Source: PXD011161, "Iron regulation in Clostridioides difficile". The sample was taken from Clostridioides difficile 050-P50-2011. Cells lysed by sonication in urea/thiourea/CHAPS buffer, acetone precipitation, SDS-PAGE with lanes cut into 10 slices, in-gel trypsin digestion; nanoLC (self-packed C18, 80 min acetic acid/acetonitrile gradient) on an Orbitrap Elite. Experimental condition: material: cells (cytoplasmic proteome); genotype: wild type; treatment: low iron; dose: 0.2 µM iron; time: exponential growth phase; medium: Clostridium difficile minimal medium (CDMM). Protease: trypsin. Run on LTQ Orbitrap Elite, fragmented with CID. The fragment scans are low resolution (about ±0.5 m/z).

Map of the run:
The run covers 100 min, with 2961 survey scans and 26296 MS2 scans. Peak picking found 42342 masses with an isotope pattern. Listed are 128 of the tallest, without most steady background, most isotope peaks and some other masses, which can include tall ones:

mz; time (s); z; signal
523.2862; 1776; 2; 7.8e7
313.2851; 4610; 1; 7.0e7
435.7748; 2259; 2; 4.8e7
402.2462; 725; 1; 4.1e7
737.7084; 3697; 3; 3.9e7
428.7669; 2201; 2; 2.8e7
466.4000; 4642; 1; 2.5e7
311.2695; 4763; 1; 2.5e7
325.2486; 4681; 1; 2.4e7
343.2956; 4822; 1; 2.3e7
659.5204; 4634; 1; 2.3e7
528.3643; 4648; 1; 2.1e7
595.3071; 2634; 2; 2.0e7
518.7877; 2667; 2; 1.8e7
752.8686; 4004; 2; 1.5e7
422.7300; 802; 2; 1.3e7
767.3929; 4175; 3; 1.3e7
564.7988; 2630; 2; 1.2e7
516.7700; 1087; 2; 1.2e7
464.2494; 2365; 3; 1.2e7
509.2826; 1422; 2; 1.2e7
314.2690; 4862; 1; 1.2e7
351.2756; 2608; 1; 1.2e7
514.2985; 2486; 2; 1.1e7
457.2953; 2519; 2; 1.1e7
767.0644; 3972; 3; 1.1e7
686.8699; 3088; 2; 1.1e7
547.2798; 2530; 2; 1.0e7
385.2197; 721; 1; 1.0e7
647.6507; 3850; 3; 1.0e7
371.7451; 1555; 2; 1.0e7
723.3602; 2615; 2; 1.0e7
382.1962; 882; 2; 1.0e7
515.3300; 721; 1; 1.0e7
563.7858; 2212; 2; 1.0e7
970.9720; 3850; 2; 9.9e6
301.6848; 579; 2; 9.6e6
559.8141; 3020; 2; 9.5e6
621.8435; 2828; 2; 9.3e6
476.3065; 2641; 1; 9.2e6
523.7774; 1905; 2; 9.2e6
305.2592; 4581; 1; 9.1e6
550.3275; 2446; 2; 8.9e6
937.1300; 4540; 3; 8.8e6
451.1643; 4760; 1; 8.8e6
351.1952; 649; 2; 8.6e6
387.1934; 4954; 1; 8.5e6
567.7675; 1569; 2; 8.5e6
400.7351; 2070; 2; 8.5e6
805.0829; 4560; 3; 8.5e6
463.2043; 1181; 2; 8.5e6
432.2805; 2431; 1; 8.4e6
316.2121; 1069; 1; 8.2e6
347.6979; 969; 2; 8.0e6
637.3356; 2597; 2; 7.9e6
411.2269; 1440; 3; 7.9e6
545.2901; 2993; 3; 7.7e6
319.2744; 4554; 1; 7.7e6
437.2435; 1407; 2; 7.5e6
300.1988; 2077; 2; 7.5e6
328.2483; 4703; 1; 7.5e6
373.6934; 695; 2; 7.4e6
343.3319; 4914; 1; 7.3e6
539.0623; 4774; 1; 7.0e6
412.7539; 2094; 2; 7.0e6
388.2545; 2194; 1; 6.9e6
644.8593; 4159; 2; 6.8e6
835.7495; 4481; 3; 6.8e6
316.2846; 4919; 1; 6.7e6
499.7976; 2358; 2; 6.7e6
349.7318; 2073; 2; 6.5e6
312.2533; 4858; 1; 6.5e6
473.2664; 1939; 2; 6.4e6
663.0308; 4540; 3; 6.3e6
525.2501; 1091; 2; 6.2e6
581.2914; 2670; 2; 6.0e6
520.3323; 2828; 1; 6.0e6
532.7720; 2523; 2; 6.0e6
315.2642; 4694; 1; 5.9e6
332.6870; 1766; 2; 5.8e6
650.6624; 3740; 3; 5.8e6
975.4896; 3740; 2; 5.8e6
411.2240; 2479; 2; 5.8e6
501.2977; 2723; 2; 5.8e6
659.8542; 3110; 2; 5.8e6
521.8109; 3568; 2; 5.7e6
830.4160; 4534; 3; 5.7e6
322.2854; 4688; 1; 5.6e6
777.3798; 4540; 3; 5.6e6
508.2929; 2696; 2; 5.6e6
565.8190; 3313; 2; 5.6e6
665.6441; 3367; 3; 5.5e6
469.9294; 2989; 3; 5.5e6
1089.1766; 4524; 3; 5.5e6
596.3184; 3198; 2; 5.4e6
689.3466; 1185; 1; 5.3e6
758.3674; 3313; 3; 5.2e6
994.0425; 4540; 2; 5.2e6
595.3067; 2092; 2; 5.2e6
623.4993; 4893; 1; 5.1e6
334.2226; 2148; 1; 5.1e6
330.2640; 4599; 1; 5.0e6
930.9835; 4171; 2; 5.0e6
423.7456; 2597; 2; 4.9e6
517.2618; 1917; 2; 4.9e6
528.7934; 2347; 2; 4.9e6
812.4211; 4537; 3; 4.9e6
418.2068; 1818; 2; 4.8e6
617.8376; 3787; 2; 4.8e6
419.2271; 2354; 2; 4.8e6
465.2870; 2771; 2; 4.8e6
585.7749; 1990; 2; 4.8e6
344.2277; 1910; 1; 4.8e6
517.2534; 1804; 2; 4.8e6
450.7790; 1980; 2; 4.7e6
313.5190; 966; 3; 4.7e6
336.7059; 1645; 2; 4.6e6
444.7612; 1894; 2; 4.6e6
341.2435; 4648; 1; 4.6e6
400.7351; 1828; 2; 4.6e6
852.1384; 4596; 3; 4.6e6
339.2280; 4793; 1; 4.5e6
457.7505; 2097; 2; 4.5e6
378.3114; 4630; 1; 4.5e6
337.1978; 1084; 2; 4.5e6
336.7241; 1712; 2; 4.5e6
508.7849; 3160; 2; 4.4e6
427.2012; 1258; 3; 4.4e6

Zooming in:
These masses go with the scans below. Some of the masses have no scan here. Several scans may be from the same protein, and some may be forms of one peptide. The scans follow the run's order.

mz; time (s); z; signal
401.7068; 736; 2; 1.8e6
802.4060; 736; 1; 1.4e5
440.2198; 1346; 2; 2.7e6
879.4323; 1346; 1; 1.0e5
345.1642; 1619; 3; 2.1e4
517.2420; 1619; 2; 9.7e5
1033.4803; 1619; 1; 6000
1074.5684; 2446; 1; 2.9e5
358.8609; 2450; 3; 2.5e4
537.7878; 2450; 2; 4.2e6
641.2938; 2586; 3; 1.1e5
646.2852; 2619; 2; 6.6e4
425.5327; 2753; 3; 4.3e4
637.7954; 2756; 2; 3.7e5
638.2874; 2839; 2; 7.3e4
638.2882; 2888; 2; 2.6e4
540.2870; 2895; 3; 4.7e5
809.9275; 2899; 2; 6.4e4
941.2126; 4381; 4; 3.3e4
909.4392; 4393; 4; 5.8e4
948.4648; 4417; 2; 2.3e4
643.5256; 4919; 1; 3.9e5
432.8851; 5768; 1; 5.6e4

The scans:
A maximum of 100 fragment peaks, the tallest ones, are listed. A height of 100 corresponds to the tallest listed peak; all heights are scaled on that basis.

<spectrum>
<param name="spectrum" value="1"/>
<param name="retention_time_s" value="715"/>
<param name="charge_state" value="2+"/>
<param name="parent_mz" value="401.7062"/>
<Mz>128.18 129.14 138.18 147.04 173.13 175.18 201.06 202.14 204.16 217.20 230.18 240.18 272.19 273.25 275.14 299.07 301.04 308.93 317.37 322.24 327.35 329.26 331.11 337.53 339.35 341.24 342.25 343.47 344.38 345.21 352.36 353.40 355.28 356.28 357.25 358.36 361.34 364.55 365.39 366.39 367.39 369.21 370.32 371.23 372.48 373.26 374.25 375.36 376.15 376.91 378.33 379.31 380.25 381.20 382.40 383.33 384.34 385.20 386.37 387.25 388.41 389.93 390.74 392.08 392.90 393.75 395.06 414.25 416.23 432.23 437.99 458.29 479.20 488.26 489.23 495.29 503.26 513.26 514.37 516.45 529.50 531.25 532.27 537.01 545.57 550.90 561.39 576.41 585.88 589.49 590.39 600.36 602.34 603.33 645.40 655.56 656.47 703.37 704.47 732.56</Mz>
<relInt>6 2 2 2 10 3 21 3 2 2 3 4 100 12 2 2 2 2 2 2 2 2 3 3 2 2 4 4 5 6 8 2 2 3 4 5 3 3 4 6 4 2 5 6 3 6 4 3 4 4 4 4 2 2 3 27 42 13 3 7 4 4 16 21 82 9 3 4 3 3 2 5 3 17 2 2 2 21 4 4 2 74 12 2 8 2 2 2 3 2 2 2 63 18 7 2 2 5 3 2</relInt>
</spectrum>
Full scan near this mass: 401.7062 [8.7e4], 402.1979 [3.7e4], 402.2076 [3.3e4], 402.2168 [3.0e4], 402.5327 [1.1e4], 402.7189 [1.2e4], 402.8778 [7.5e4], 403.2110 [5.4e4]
Identified fragments:
173.13  a2
175.18  y1
201.06  b2
230.18  a3
240.18  b3-H2O
272.19  y2
345.21  b4
352.36  y7^2+
387.25  y3
392.90  p-H2O^2+
416.23  b5
458.29  y4
513.26  b6-H2O
514.37  b6-H2O 13C
531.25  b6
532.27  b6 13C
602.34  y6
603.33  y6 13C
703.37  y7
704.47  y7 13C
Suggested sequence: VTGSADPR (near certain, 99%)
Source protein: Phosphoribosylformylglycinamidine synthase (purL, Q18CW3)

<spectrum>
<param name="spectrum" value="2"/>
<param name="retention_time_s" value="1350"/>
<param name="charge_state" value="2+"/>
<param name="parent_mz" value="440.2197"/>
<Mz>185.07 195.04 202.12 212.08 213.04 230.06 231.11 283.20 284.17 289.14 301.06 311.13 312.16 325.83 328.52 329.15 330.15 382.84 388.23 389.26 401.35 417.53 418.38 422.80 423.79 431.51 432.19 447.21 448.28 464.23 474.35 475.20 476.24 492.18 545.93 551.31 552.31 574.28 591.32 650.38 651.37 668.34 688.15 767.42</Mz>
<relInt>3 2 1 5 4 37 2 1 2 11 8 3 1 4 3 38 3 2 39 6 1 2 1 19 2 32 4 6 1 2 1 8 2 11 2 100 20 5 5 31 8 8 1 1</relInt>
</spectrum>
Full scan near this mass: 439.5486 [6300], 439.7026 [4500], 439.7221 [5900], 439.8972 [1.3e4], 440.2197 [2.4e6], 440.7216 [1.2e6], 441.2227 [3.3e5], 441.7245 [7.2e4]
Identified fragments:
212.08  b2-H2O
230.06  b2
289.14  y2
301.06  a3
311.13  b3-H2O
325.83  y5^2+
329.15  b3
388.23  y3
389.26  y3 13C
431.51  p-H2O^2+
475.20  b4-NH3
476.24  b4-NH3 13C
492.18  b4
551.31  y4
552.31  y4 13C
574.28  b5-NH3
591.32  b5
650.38  y5
651.37  y5 13C
Suggested sequence: DNVYVNR (near certain, 99%)
Source protein: Phosphoribosylformylglycinamidine synthase (purL, Q18CW3)

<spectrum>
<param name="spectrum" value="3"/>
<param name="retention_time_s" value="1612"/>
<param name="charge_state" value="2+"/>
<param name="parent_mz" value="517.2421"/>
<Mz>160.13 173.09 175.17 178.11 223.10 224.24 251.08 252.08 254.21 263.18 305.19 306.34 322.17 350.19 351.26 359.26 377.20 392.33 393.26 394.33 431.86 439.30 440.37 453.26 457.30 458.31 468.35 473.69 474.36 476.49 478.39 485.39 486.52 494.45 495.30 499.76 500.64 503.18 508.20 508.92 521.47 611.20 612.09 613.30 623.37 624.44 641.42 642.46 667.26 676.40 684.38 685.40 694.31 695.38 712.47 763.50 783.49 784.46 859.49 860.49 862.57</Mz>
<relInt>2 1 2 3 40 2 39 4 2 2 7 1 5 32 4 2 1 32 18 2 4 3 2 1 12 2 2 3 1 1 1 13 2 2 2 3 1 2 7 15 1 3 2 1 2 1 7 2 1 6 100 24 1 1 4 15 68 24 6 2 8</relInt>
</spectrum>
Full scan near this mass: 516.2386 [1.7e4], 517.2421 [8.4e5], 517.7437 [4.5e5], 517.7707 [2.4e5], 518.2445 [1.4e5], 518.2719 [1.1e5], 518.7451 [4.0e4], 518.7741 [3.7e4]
Identified fragments:
175.17  y1
223.10  a2
251.08  b2
305.19  y2-NH3
350.19  b3
351.26  b3 13C
392.33  y6^2+
393.26  y3
394.33  y3 13C
473.69  y7^2+
485.39  a4
508.20  p-H2O^2+
641.42  b5
642.46  b5 13C
684.38  y5
685.40  y5 13C
712.47  b6
783.49  y6
784.46  y6 13C
859.49  b7
860.49  b7 13C
Suggested sequence: SYVYQAM(+15.99)R (near certain, 99%)
Source protein: Phosphoribosylformylglycinamidine synthase (purL, Q18CW3)

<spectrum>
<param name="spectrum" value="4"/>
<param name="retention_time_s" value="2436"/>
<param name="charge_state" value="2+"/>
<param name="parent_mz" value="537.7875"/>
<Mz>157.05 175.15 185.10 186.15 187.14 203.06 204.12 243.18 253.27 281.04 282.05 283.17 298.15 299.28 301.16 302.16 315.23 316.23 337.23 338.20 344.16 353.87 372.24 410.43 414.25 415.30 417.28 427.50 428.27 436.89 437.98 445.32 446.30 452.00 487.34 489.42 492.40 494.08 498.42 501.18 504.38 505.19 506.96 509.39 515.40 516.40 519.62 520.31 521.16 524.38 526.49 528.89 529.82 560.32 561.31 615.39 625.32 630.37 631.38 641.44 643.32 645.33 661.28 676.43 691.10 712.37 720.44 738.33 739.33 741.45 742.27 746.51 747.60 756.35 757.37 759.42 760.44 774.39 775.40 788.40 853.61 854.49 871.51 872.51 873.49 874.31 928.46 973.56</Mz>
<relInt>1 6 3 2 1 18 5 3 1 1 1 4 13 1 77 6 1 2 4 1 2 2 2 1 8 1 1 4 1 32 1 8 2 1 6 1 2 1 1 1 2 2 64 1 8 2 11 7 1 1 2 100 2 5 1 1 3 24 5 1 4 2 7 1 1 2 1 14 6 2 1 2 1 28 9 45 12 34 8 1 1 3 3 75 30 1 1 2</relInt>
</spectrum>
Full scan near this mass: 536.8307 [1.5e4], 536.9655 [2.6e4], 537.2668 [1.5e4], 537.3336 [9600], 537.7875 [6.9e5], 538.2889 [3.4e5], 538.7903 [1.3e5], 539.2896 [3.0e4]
Identified fragments:
175.15  a2
185.10  b2-H2O
203.06  b2
204.12  y2
283.17  y3-H2O
298.15  b3-H2O
301.16  y3
414.25  y4
415.30  y4 13C
436.89  y8^2+
445.32  b4
446.30  b4 13C
487.34  y9^2+
515.40  y5
516.40  y5 13C
528.89  p-H2O^2+
560.32  b5
561.31  b5 13C
630.37  y6
631.38  y6 13C
643.32  b6-H2O
661.28  b6
756.35  b7-H2O
757.37  b7-H2O 13C
759.42  y7
760.44  y7 13C
774.39  b7
775.40  b7 13C
854.49  y8-H2O
871.51  b8
872.51  y8
873.49  y8 13C
973.56  y9
Suggested sequence: TTLEDTLPGK (near certain, 99%)
Source protein: Phosphoribosylformylglycinamidine synthase (purL, Q18CW3)

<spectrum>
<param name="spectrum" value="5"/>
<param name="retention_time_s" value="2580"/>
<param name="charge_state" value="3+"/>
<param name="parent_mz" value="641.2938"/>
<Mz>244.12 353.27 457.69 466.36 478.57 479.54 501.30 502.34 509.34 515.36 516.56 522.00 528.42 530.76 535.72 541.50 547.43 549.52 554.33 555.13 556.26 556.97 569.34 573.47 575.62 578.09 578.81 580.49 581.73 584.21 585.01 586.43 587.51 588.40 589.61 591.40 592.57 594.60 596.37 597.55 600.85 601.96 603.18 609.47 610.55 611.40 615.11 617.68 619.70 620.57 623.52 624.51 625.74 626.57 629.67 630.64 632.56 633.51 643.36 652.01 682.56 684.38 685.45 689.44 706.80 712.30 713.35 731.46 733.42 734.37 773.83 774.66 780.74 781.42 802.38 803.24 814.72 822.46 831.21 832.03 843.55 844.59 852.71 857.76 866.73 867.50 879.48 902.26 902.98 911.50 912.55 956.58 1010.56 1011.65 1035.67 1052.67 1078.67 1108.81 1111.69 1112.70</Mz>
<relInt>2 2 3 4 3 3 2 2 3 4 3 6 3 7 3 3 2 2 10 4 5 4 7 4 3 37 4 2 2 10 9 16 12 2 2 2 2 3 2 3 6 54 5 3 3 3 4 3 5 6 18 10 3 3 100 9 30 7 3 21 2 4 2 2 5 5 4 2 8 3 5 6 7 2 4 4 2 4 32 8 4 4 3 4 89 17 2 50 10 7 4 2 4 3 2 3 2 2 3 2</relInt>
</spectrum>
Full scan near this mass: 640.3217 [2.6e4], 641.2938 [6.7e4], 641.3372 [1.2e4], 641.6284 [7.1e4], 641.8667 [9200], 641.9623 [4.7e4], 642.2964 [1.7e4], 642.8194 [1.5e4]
Identified fragments:
554.33  b15^3+ or y16-H2O^3+
578.09  b16^3+ or b5-H2O
586.43  y12-H2O^2+
596.37  b5
601.96  b17^3+
652.01  b11^2+
733.42  b6
734.37  b6 13C
831.21  b15^2+
866.73  b16^2+
902.26  b17^2+
Suggested sequence: NETHNHPTEIEPFGGAAT (near certain, 99%)
Source protein: Phosphoribosylformylglycinamidine synthase (purL, Q18CW3)

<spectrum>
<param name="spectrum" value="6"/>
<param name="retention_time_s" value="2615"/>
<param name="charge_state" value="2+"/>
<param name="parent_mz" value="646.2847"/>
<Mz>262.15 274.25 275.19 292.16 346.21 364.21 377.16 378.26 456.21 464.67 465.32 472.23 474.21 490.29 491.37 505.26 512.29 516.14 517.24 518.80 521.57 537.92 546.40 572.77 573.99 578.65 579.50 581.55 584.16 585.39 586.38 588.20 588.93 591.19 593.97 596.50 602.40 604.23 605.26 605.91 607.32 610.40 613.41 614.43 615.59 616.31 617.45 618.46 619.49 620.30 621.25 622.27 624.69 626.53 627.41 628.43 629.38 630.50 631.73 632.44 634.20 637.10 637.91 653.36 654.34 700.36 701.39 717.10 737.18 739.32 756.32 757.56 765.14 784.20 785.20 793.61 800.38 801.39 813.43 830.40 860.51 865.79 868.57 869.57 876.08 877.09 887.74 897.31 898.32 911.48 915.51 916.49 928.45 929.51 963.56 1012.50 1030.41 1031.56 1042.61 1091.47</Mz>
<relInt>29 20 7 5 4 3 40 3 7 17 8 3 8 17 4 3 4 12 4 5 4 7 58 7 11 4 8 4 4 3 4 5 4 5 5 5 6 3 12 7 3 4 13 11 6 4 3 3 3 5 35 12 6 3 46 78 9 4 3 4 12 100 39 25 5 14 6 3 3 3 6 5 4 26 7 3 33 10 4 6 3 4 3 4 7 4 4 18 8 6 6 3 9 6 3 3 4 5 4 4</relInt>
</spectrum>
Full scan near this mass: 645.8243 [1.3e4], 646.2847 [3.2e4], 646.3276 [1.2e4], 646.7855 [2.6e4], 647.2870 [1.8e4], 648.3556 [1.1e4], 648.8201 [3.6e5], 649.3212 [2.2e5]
Identified fragments:
262.15  y2
346.21  b3-H2O
364.21  b3
377.16  y3
378.26  y3 13C
464.67  y7^2+
472.23  y4-H2O
474.21  b4-H2O
490.29  y4
491.37  y4 13C
546.40  y8^2+
621.25  b5-H2O
637.10  p-H2O^2+
653.36  y5
654.34  y5 13C
800.38  y6
801.39  y6 13C
897.31  b7-H2O
898.32  b7-H2O 13C
928.45  y7
929.51  y7 13C
1012.50  b8-H2O
1030.41  b8
1091.47  y8
Suggested sequence: EAYQM(+15.99)YLN(+0.98)SR (near certain, 99%)
Source protein: Phosphoribosylformylglycinamidine synthase (purL, Q18CW3)

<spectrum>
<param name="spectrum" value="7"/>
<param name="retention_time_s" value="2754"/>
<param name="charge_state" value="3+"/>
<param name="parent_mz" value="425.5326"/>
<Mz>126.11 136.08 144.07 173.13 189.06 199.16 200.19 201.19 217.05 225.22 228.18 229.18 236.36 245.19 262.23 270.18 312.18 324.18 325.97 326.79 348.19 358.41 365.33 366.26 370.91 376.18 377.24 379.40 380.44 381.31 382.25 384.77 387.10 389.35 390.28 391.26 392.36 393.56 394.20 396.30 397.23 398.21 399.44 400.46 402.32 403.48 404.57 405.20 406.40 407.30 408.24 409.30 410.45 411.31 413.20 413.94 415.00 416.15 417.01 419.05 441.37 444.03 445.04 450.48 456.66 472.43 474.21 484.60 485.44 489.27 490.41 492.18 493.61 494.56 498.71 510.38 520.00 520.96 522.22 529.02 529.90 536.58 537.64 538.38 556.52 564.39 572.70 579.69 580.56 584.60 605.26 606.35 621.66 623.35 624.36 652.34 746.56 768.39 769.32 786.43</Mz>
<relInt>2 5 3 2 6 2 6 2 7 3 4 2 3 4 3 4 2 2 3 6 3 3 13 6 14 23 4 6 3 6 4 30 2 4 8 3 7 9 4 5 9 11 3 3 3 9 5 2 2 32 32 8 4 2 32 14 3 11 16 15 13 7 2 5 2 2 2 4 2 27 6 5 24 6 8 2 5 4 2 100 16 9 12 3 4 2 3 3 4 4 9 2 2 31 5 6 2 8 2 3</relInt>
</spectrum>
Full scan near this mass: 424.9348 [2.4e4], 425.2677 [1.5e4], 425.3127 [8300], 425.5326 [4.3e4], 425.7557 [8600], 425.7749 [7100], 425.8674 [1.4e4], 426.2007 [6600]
Identified fragments:
136.08  immonium Y
262.23  y2
376.18  y3
377.24  y3 13C
384.77  b6-H2O^2+
393.56  b6^2+
441.37  b7-H2O^2+
489.27  y4
490.41  y4 13C
492.18  b4
529.02  y8-H2O^2+
537.64  y8^2+
605.26  b5-H2O
606.35  b5-H2O 13C
623.35  b5
624.36  b5 13C
652.34  y5
Suggested sequence: EAYQMYLNSR (near certain, 99%)
Source protein: Phosphoribosylformylglycinamidine synthase (purL, Q18CW3)

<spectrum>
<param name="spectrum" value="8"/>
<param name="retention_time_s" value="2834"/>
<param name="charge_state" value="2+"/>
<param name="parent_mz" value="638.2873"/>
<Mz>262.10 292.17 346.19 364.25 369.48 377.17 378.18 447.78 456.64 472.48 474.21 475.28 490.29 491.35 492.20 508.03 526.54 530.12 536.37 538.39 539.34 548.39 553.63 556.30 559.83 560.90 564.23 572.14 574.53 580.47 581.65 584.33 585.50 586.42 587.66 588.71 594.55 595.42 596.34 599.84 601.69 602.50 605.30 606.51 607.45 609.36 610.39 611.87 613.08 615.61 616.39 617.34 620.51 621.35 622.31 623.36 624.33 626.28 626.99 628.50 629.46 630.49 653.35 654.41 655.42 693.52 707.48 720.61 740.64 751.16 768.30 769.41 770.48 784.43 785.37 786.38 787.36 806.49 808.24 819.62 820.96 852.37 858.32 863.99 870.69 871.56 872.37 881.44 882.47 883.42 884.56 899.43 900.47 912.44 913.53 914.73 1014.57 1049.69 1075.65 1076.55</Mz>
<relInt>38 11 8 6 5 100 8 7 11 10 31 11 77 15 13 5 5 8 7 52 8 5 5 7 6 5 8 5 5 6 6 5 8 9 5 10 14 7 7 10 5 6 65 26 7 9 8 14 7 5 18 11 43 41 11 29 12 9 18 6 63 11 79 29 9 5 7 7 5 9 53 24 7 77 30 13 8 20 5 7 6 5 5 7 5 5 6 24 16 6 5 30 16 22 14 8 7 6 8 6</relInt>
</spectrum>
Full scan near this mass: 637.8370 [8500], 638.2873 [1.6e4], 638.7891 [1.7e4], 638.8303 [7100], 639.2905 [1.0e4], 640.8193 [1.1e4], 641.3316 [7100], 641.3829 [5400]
Relative to scan 7, this peptide measures about 0.98 Da heavier. The peaks in common include scan 7's b4, b5 and y2.
Identified fragments:
262.10  y2
346.19  b3-H2O
364.25  b3
377.17  y3
378.18  y3 13C
456.64  y7^2+
474.21  b4-H2O
490.29  y4
491.35  y4 13C
492.20  b4
538.39  y8^2+
605.30  b5-H2O
623.36  b5
624.33  b5 13C
629.46  p-H2O^2+
653.35  y5
654.41  y5 13C
768.30  b6-H2O
769.41  b6-H2O 13C
784.43  y6
785.37  y6 13C
881.44  b7-H2O
882.47  b7-H2O 13C
899.43  b7
900.47  b7 13C
912.44  y7
913.53  y7 13C
1014.57  b8
Suggested sequence: EAYQMYLN(+0.98)SR (near certain, 99%)
Source protein: Phosphoribosylformylglycinamidine synthase (purL, Q18CW3)

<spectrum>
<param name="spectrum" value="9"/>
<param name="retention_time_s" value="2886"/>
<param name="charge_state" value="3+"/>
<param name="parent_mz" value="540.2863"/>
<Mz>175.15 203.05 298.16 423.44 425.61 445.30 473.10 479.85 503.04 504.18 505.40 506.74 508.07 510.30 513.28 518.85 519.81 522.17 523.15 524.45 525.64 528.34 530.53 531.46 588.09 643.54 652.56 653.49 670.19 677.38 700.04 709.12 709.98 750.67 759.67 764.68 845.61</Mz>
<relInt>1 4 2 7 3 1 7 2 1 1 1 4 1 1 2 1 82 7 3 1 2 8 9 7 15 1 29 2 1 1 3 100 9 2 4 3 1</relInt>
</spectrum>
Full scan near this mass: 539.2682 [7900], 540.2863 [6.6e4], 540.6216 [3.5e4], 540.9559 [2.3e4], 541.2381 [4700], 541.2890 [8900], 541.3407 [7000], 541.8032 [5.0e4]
Compared with scan 4, this peptide measures about 544.28 Da heavier. The peaks in common include that scan's b2. Moved by the same mass, divided by the ion's charge: scan 4's y8^2+ to 709.12 (y12^2+ here), y9^2+ to 759.67 (y13^2+ here).
Identified fragments:
203.05  b2
298.16  b3-H2O
423.44  y7^2+
473.10  y12^3+
479.85  y8^2+
506.74  y13^3+
519.81  b10-H2O^2+
530.53  y9^2+
588.09  y10^2+
652.56  y11^2+
700.04  y12-H2O^2+
709.12  y12^2+
759.67  y13^2+
Suggested sequence: TTLEDTLPGKLM(+15.99)QR (near certain, 98%)
Source protein: Phosphoribosylformylglycinamidine synthase (purL, Q18CW3)

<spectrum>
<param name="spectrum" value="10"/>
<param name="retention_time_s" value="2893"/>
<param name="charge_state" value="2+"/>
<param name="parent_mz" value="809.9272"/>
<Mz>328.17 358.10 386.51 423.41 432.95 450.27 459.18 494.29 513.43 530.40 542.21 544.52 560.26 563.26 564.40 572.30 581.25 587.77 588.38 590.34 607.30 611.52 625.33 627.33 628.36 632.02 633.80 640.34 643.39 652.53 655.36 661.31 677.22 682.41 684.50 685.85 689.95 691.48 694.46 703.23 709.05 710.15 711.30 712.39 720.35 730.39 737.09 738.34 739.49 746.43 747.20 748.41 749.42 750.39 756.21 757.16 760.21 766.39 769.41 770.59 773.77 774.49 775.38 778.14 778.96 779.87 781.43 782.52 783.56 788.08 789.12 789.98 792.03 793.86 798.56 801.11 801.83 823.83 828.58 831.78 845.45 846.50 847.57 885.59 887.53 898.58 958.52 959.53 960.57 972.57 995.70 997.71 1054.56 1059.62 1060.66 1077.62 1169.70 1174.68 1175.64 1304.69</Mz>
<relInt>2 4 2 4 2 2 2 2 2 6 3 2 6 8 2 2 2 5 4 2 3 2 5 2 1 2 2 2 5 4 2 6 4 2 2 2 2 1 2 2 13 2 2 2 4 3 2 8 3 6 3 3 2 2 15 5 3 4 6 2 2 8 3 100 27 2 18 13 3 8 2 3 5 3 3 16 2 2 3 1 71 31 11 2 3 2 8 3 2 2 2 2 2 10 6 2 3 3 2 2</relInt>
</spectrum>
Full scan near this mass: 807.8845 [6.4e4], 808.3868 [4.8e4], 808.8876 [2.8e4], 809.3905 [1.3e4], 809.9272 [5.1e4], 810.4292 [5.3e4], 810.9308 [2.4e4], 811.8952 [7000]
Relative to scan 4, the neutral mass is about 544.28 Da heavier. Recurring here: that scan's b5, b6 and b7. Moved by the same mass: scan 4's y2 to 748.41 (y6 here), y3 to 845.45 (y7 here), y4 to 958.52 (y8 here), y5 to 1059.62 (y9 here), y6 to 1174.68 (y10 here).
Identified fragments:
450.27  y3
542.21  b5-H2O
560.26  b5
563.26  y4
564.40  y4 13C
661.31  b6
709.05  y12^2+
730.39  y6-H2O
746.43  a7
748.41  y6
749.42  y6 13C
774.49  b7
775.38  b7 13C
801.11  p-H2O^2+
845.45  y7
846.50  y7 13C
958.52  y8
959.53  y8 13C
1059.62  y9
1060.66  y9 13C
1169.70  b11
1174.68  y10
1175.64  y10 13C
Suggested sequence: TTLEDTLPGKLM(+15.99)QR (near certain, 99%)
Source protein: Phosphoribosylformylglycinamidine synthase (purL, Q18CW3)

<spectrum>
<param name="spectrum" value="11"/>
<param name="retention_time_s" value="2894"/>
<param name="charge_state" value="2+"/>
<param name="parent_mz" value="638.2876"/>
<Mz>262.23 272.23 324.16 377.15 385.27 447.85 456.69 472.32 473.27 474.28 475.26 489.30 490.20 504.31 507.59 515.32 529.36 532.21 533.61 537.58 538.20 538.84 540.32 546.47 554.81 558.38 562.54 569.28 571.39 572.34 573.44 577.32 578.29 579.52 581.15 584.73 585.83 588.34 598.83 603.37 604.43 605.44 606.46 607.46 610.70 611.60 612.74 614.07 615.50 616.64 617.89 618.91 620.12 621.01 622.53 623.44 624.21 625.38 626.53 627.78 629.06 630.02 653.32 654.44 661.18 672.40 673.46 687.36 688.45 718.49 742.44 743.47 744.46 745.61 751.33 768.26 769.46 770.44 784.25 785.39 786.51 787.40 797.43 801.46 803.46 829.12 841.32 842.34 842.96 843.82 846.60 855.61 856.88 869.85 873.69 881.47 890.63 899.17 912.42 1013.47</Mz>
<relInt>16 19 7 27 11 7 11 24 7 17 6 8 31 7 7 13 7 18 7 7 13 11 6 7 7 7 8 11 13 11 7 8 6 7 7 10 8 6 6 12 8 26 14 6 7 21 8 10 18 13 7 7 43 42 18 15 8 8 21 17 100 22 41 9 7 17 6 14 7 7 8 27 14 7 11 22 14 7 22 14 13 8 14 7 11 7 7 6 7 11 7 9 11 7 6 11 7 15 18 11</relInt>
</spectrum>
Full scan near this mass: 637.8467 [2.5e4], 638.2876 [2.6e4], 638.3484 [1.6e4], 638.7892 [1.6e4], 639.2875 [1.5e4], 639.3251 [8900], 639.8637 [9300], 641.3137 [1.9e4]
The same precursor as scan 8. Shared peaks include scan 8's y2, y3, y4, y5, y6, y7, y7^2+ and y8^2+.
Identified fragments:
262.23  y2
377.15  y3
456.69  y7^2+
474.28  b4-H2O
490.20  y4
538.20  y8^2+
629.06  p-H2O^2+
653.32  y5
654.44  y5 13C
768.26  b6-H2O
784.25  y6
785.39  y6 13C
912.42  y7
Suggested sequence: EAYQMYLN(+0.98)SR (near certain, 98%)
Source protein: Phosphoribosylformylglycinamidine synthase (purL, Q18CW3)

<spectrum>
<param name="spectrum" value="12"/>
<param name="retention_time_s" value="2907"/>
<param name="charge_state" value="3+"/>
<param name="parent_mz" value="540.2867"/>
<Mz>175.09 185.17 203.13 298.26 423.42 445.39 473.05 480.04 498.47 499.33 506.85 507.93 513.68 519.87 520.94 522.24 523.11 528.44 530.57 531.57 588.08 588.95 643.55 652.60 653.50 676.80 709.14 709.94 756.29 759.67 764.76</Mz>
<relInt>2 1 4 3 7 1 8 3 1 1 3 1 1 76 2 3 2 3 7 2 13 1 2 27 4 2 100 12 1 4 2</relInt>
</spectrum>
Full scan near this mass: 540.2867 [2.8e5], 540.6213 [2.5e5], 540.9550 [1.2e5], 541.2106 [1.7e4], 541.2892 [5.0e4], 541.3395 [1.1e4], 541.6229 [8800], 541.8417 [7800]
Same precursor as scan 9 and at about the same time. Recurring here: scan 9's y8^2+, y9^2+, y10^2+, y11^2+, y12^2+, y12^3+, y13^2+ and y13^3+.
Identified fragments:
203.13  b2
298.26  b3-H2O
423.42  y7^2+
473.05  y12^3+
480.04  y8^2+
506.85  y13^3+
519.87  b10-H2O^2+
530.57  y9^2+
588.08  y10^2+
652.60  y11^2+
709.14  y12^2+
759.67  y13^2+
Suggested sequence: TTLEDTLPGKLM(+15.99)QR (near certain, 98%)
Source protein: Phosphoribosylformylglycinamidine synthase (purL, Q18CW3)

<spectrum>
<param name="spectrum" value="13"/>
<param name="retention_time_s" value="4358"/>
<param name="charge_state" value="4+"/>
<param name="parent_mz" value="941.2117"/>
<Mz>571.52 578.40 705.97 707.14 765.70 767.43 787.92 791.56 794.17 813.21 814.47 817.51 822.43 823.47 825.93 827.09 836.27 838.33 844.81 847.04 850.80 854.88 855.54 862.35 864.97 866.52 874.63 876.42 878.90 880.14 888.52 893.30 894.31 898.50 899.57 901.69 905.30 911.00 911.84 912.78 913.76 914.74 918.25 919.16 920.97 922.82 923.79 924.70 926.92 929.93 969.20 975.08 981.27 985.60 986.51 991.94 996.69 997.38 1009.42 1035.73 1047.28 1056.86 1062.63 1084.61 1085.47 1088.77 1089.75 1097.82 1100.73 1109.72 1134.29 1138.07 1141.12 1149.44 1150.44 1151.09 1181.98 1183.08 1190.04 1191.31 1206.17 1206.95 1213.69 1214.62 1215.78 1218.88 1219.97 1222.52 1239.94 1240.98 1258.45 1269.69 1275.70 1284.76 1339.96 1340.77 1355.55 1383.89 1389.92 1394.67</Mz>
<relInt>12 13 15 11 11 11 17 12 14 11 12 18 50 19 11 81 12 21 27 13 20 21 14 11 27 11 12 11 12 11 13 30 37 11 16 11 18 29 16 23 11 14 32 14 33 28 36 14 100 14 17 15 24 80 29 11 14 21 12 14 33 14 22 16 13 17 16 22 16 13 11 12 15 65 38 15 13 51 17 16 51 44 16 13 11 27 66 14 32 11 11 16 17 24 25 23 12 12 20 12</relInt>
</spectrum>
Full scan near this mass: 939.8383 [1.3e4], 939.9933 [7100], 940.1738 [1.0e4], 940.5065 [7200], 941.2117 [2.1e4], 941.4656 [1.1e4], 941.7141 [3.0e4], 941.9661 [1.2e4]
Identified fragments:
578.40  y5
822.43  y7
823.47  y7 13C
827.09  b24^3+
985.60  y8
986.51  y8 13C
996.69  b19^2+
1047.28  b20^2+
1084.61  y9
1085.47  y9 13C
1097.82  b21^2+
1149.44  b32^3+
1190.04  b23^2+
1213.69  y10
1214.62  y10 13C
1239.94  b24^2+
1284.76  y11
1339.96  b26^2+
Suggested sequence: KITTEAAHGYSSYGNQIGLTTGQVAEVYDENFVAK (near certain, 99%)
Source protein: Phosphoribosylformylglycinamidine synthase (purL, Q18CW3)

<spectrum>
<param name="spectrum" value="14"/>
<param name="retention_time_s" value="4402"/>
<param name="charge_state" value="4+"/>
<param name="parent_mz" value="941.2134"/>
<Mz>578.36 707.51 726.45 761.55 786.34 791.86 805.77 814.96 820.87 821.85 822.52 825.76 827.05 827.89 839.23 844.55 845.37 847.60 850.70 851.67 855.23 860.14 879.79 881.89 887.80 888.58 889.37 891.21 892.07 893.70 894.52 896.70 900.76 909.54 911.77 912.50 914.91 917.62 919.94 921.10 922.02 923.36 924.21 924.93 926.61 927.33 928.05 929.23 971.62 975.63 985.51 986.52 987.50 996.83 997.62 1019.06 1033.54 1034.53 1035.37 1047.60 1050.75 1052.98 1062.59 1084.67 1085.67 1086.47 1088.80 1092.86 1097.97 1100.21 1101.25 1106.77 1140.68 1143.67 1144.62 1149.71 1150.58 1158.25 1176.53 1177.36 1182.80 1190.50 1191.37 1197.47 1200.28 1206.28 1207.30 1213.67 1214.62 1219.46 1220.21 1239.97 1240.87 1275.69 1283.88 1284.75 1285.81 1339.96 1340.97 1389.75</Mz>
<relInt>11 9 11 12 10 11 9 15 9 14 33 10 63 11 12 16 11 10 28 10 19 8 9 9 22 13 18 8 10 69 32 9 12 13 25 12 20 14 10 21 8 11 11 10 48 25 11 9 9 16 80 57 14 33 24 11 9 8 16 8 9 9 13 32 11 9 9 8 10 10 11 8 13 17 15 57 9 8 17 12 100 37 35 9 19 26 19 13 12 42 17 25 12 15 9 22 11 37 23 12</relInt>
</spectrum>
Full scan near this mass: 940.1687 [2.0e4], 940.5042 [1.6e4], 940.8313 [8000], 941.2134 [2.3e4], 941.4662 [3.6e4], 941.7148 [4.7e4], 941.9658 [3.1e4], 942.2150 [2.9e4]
The same precursor as scan 13. The peaks in common include that scan's b26^2+, b32^3+, y5, y7, y8, y9, y10 and y11.
Identified fragments:
578.36  y5
707.51  y6
822.52  y7
827.05  b24^3+
855.23  b16^2+
893.70  b26^3+
909.54  b9
911.77  b17^2+
926.61  b27^3+
985.51  y8
986.52  y8 13C
996.83  b19^2+
1084.67  y9
1085.67  y9 13C
1149.71  b32^3+
1190.50  b23^2+
1213.67  y10
1214.62  y10 13C
1239.97  b24^2+
1284.75  y11
1285.81  y11 13C
1339.96  b26^2+
Suggested sequence: KITTEAAHGYSSYGNQIGLTTGQVAEVYDENFVAK (near certain, 99%)
Source protein: Phosphoribosylformylglycinamidine synthase (purL, Q18CW3)

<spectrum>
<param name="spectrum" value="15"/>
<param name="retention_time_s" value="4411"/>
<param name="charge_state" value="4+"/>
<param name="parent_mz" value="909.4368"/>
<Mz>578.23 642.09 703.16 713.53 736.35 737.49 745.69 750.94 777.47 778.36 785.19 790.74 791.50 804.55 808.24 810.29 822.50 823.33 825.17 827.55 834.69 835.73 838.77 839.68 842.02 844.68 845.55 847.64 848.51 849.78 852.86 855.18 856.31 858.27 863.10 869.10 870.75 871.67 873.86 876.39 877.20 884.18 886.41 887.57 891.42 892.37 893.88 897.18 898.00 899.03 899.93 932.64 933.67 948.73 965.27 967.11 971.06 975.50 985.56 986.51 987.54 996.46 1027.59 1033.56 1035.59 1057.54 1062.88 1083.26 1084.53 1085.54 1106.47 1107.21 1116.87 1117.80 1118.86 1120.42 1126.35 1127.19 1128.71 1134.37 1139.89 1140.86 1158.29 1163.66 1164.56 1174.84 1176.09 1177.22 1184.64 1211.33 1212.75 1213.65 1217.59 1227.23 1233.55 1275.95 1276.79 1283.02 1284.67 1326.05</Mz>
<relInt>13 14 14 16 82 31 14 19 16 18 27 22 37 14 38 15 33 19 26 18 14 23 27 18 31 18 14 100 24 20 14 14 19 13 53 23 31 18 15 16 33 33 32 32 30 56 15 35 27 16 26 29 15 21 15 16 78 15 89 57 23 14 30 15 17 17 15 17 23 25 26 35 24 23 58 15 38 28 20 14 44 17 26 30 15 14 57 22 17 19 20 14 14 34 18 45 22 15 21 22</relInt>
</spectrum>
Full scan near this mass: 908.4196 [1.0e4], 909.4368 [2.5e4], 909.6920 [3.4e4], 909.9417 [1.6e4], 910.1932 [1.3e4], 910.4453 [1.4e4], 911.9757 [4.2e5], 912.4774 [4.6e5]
Relative to scan 13, the neutral mass is about 127.10 Da lighter. Shared peaks include that scan's y5, y7, y8, y9 and y11. Moved by the same mass, divided by the ion's charge: that scan's b24^2+ to 1176.09 (b23^2+ here).
Identified fragments:
578.23  y5
791.50  b15^2+
822.50  y7
823.33  y7 13C
971.06  y18^2+
985.56  y8
986.51  y8 13C
1027.59  y19^2+
1062.88  b21^2+
1084.53  y9
1176.09  b23^2+
1284.67  y11
1326.05  b26^2+
Suggested sequence: ITTEAAHGYSSYGN(+0.98)QIGLTTGQVAEVYDENFVAK (toss-up, 50%); else ITTEAAHGYSSYGNQ(+0.98)IGLTTGQVAEVYDENFVAK (long shot, 15%); else ITTEAAHGYSSYGNQIGLTTGQ(+0.98)VAEVYDENFVAK (long shot, 10%); else something unlisted (long shot, 25%)
The doubt is over which residue is modified.
Source protein: Phosphoribosylformylglycinamidine synthase (purL, Q18CW3), if the peptide is right

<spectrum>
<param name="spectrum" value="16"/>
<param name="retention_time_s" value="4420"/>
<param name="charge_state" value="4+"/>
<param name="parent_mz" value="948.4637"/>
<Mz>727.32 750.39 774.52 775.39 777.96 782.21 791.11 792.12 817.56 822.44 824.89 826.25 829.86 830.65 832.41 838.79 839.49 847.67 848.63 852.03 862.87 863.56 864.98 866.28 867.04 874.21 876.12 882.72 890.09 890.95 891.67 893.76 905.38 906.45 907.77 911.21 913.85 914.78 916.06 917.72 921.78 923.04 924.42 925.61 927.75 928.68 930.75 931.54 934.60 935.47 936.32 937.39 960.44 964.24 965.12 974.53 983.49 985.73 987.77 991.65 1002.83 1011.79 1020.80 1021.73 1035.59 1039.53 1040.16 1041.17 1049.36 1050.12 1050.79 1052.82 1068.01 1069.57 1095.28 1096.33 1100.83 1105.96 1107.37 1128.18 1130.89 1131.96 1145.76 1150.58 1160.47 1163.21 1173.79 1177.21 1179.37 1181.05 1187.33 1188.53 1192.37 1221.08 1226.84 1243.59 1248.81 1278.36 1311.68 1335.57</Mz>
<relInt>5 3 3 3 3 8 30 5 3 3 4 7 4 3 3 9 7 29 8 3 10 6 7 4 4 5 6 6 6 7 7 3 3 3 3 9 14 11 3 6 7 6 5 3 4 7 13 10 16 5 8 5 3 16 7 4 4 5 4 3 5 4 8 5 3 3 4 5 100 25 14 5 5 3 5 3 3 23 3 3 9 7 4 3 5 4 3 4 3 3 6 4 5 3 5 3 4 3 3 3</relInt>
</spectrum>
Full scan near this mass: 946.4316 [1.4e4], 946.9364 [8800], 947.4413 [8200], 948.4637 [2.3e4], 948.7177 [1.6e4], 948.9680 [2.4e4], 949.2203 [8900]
Identified fragments:
791.11  b15^2+
847.67  b16^2+
862.87  y15^2+
913.85  y16^2+
964.24  y17^2+
1049.36  y19^2+
1105.96  y20^2+
Suggested sequence: ITTEAAHGYSSYGNQIGLTTGQVAEVYDENFVAKR picked at isotope +1 (toss-up, 50%); else ITTEAAHGYSSYGN(+0.98)QIGLTTGQVAEVYDENFVAKR (long shot, 20%); else ITTEAAHGYSSYGNQIGLTTGQVAEVYDEN(+0.98)FVAKR (long shot, 5%); else something unlisted (long shot, 25%)
The extra dalton could be deamidation or an isotope peak.
Source protein: Phosphoribosylformylglycinamidine synthase (purL, Q18CW3), if the peptide is right

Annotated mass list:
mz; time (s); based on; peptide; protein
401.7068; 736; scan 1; VTGSADPR; purL
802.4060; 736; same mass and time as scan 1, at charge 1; VTGSADPR; purL
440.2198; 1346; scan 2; DNVYVNR; purL
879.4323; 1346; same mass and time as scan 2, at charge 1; DNVYVNR; purL
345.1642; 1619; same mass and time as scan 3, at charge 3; SYVYQAM(+15.99)R; purL
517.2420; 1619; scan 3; SYVYQAM(+15.99)R; purL
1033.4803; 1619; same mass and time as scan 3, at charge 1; SYVYQAM(+15.99)R; purL
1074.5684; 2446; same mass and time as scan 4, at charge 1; TTLEDTLPGK; purL
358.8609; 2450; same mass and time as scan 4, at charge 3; TTLEDTLPGK; purL
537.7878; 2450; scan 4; TTLEDTLPGK; purL
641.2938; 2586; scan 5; NETHNHPTEIEPFGGAAT; purL
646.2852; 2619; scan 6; EAYQM(+15.99)YLN(+0.98)SR; purL
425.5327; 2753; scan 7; EAYQMYLNSR; purL
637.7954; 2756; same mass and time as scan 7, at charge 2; EAYQMYLNSR; purL
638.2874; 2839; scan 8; EAYQMYLN(+0.98)SR; purL
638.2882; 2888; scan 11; EAYQMYLN(+0.98)SR; purL
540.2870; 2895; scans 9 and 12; TTLEDTLPGKLM(+15.99)QR; purL
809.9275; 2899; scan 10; TTLEDTLPGKLM(+15.99)QR; purL
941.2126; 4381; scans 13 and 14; KITTEAAHGYSSYGNQIGLTTGQVAEVYDENFVAK; purL
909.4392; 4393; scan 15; ITTEAAHGYSSYGN(+0.98)QIGLTTGQVAEVYDENFVAK (uncertain); purL, if the peptide is right
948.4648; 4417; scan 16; ITTEAAHGYSSYGNQIGLTTGQVAEVYDENFVAKR picked at isotope +1 (only a guess); purL, if the peptide is right
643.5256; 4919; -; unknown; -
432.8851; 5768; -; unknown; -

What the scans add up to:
- Scans 1, 2, 3, 4, 5, 6, 7, 8, 9, 10, 11, 12, 13 and 14: 8 peptides of Phosphoribosylformylglycinamidine synthase (purL, Q18CW3). These scans cover residues 259-275, 331-348 and 362-426 of its 1268 residues. Scans 15 and 16 may belong here too.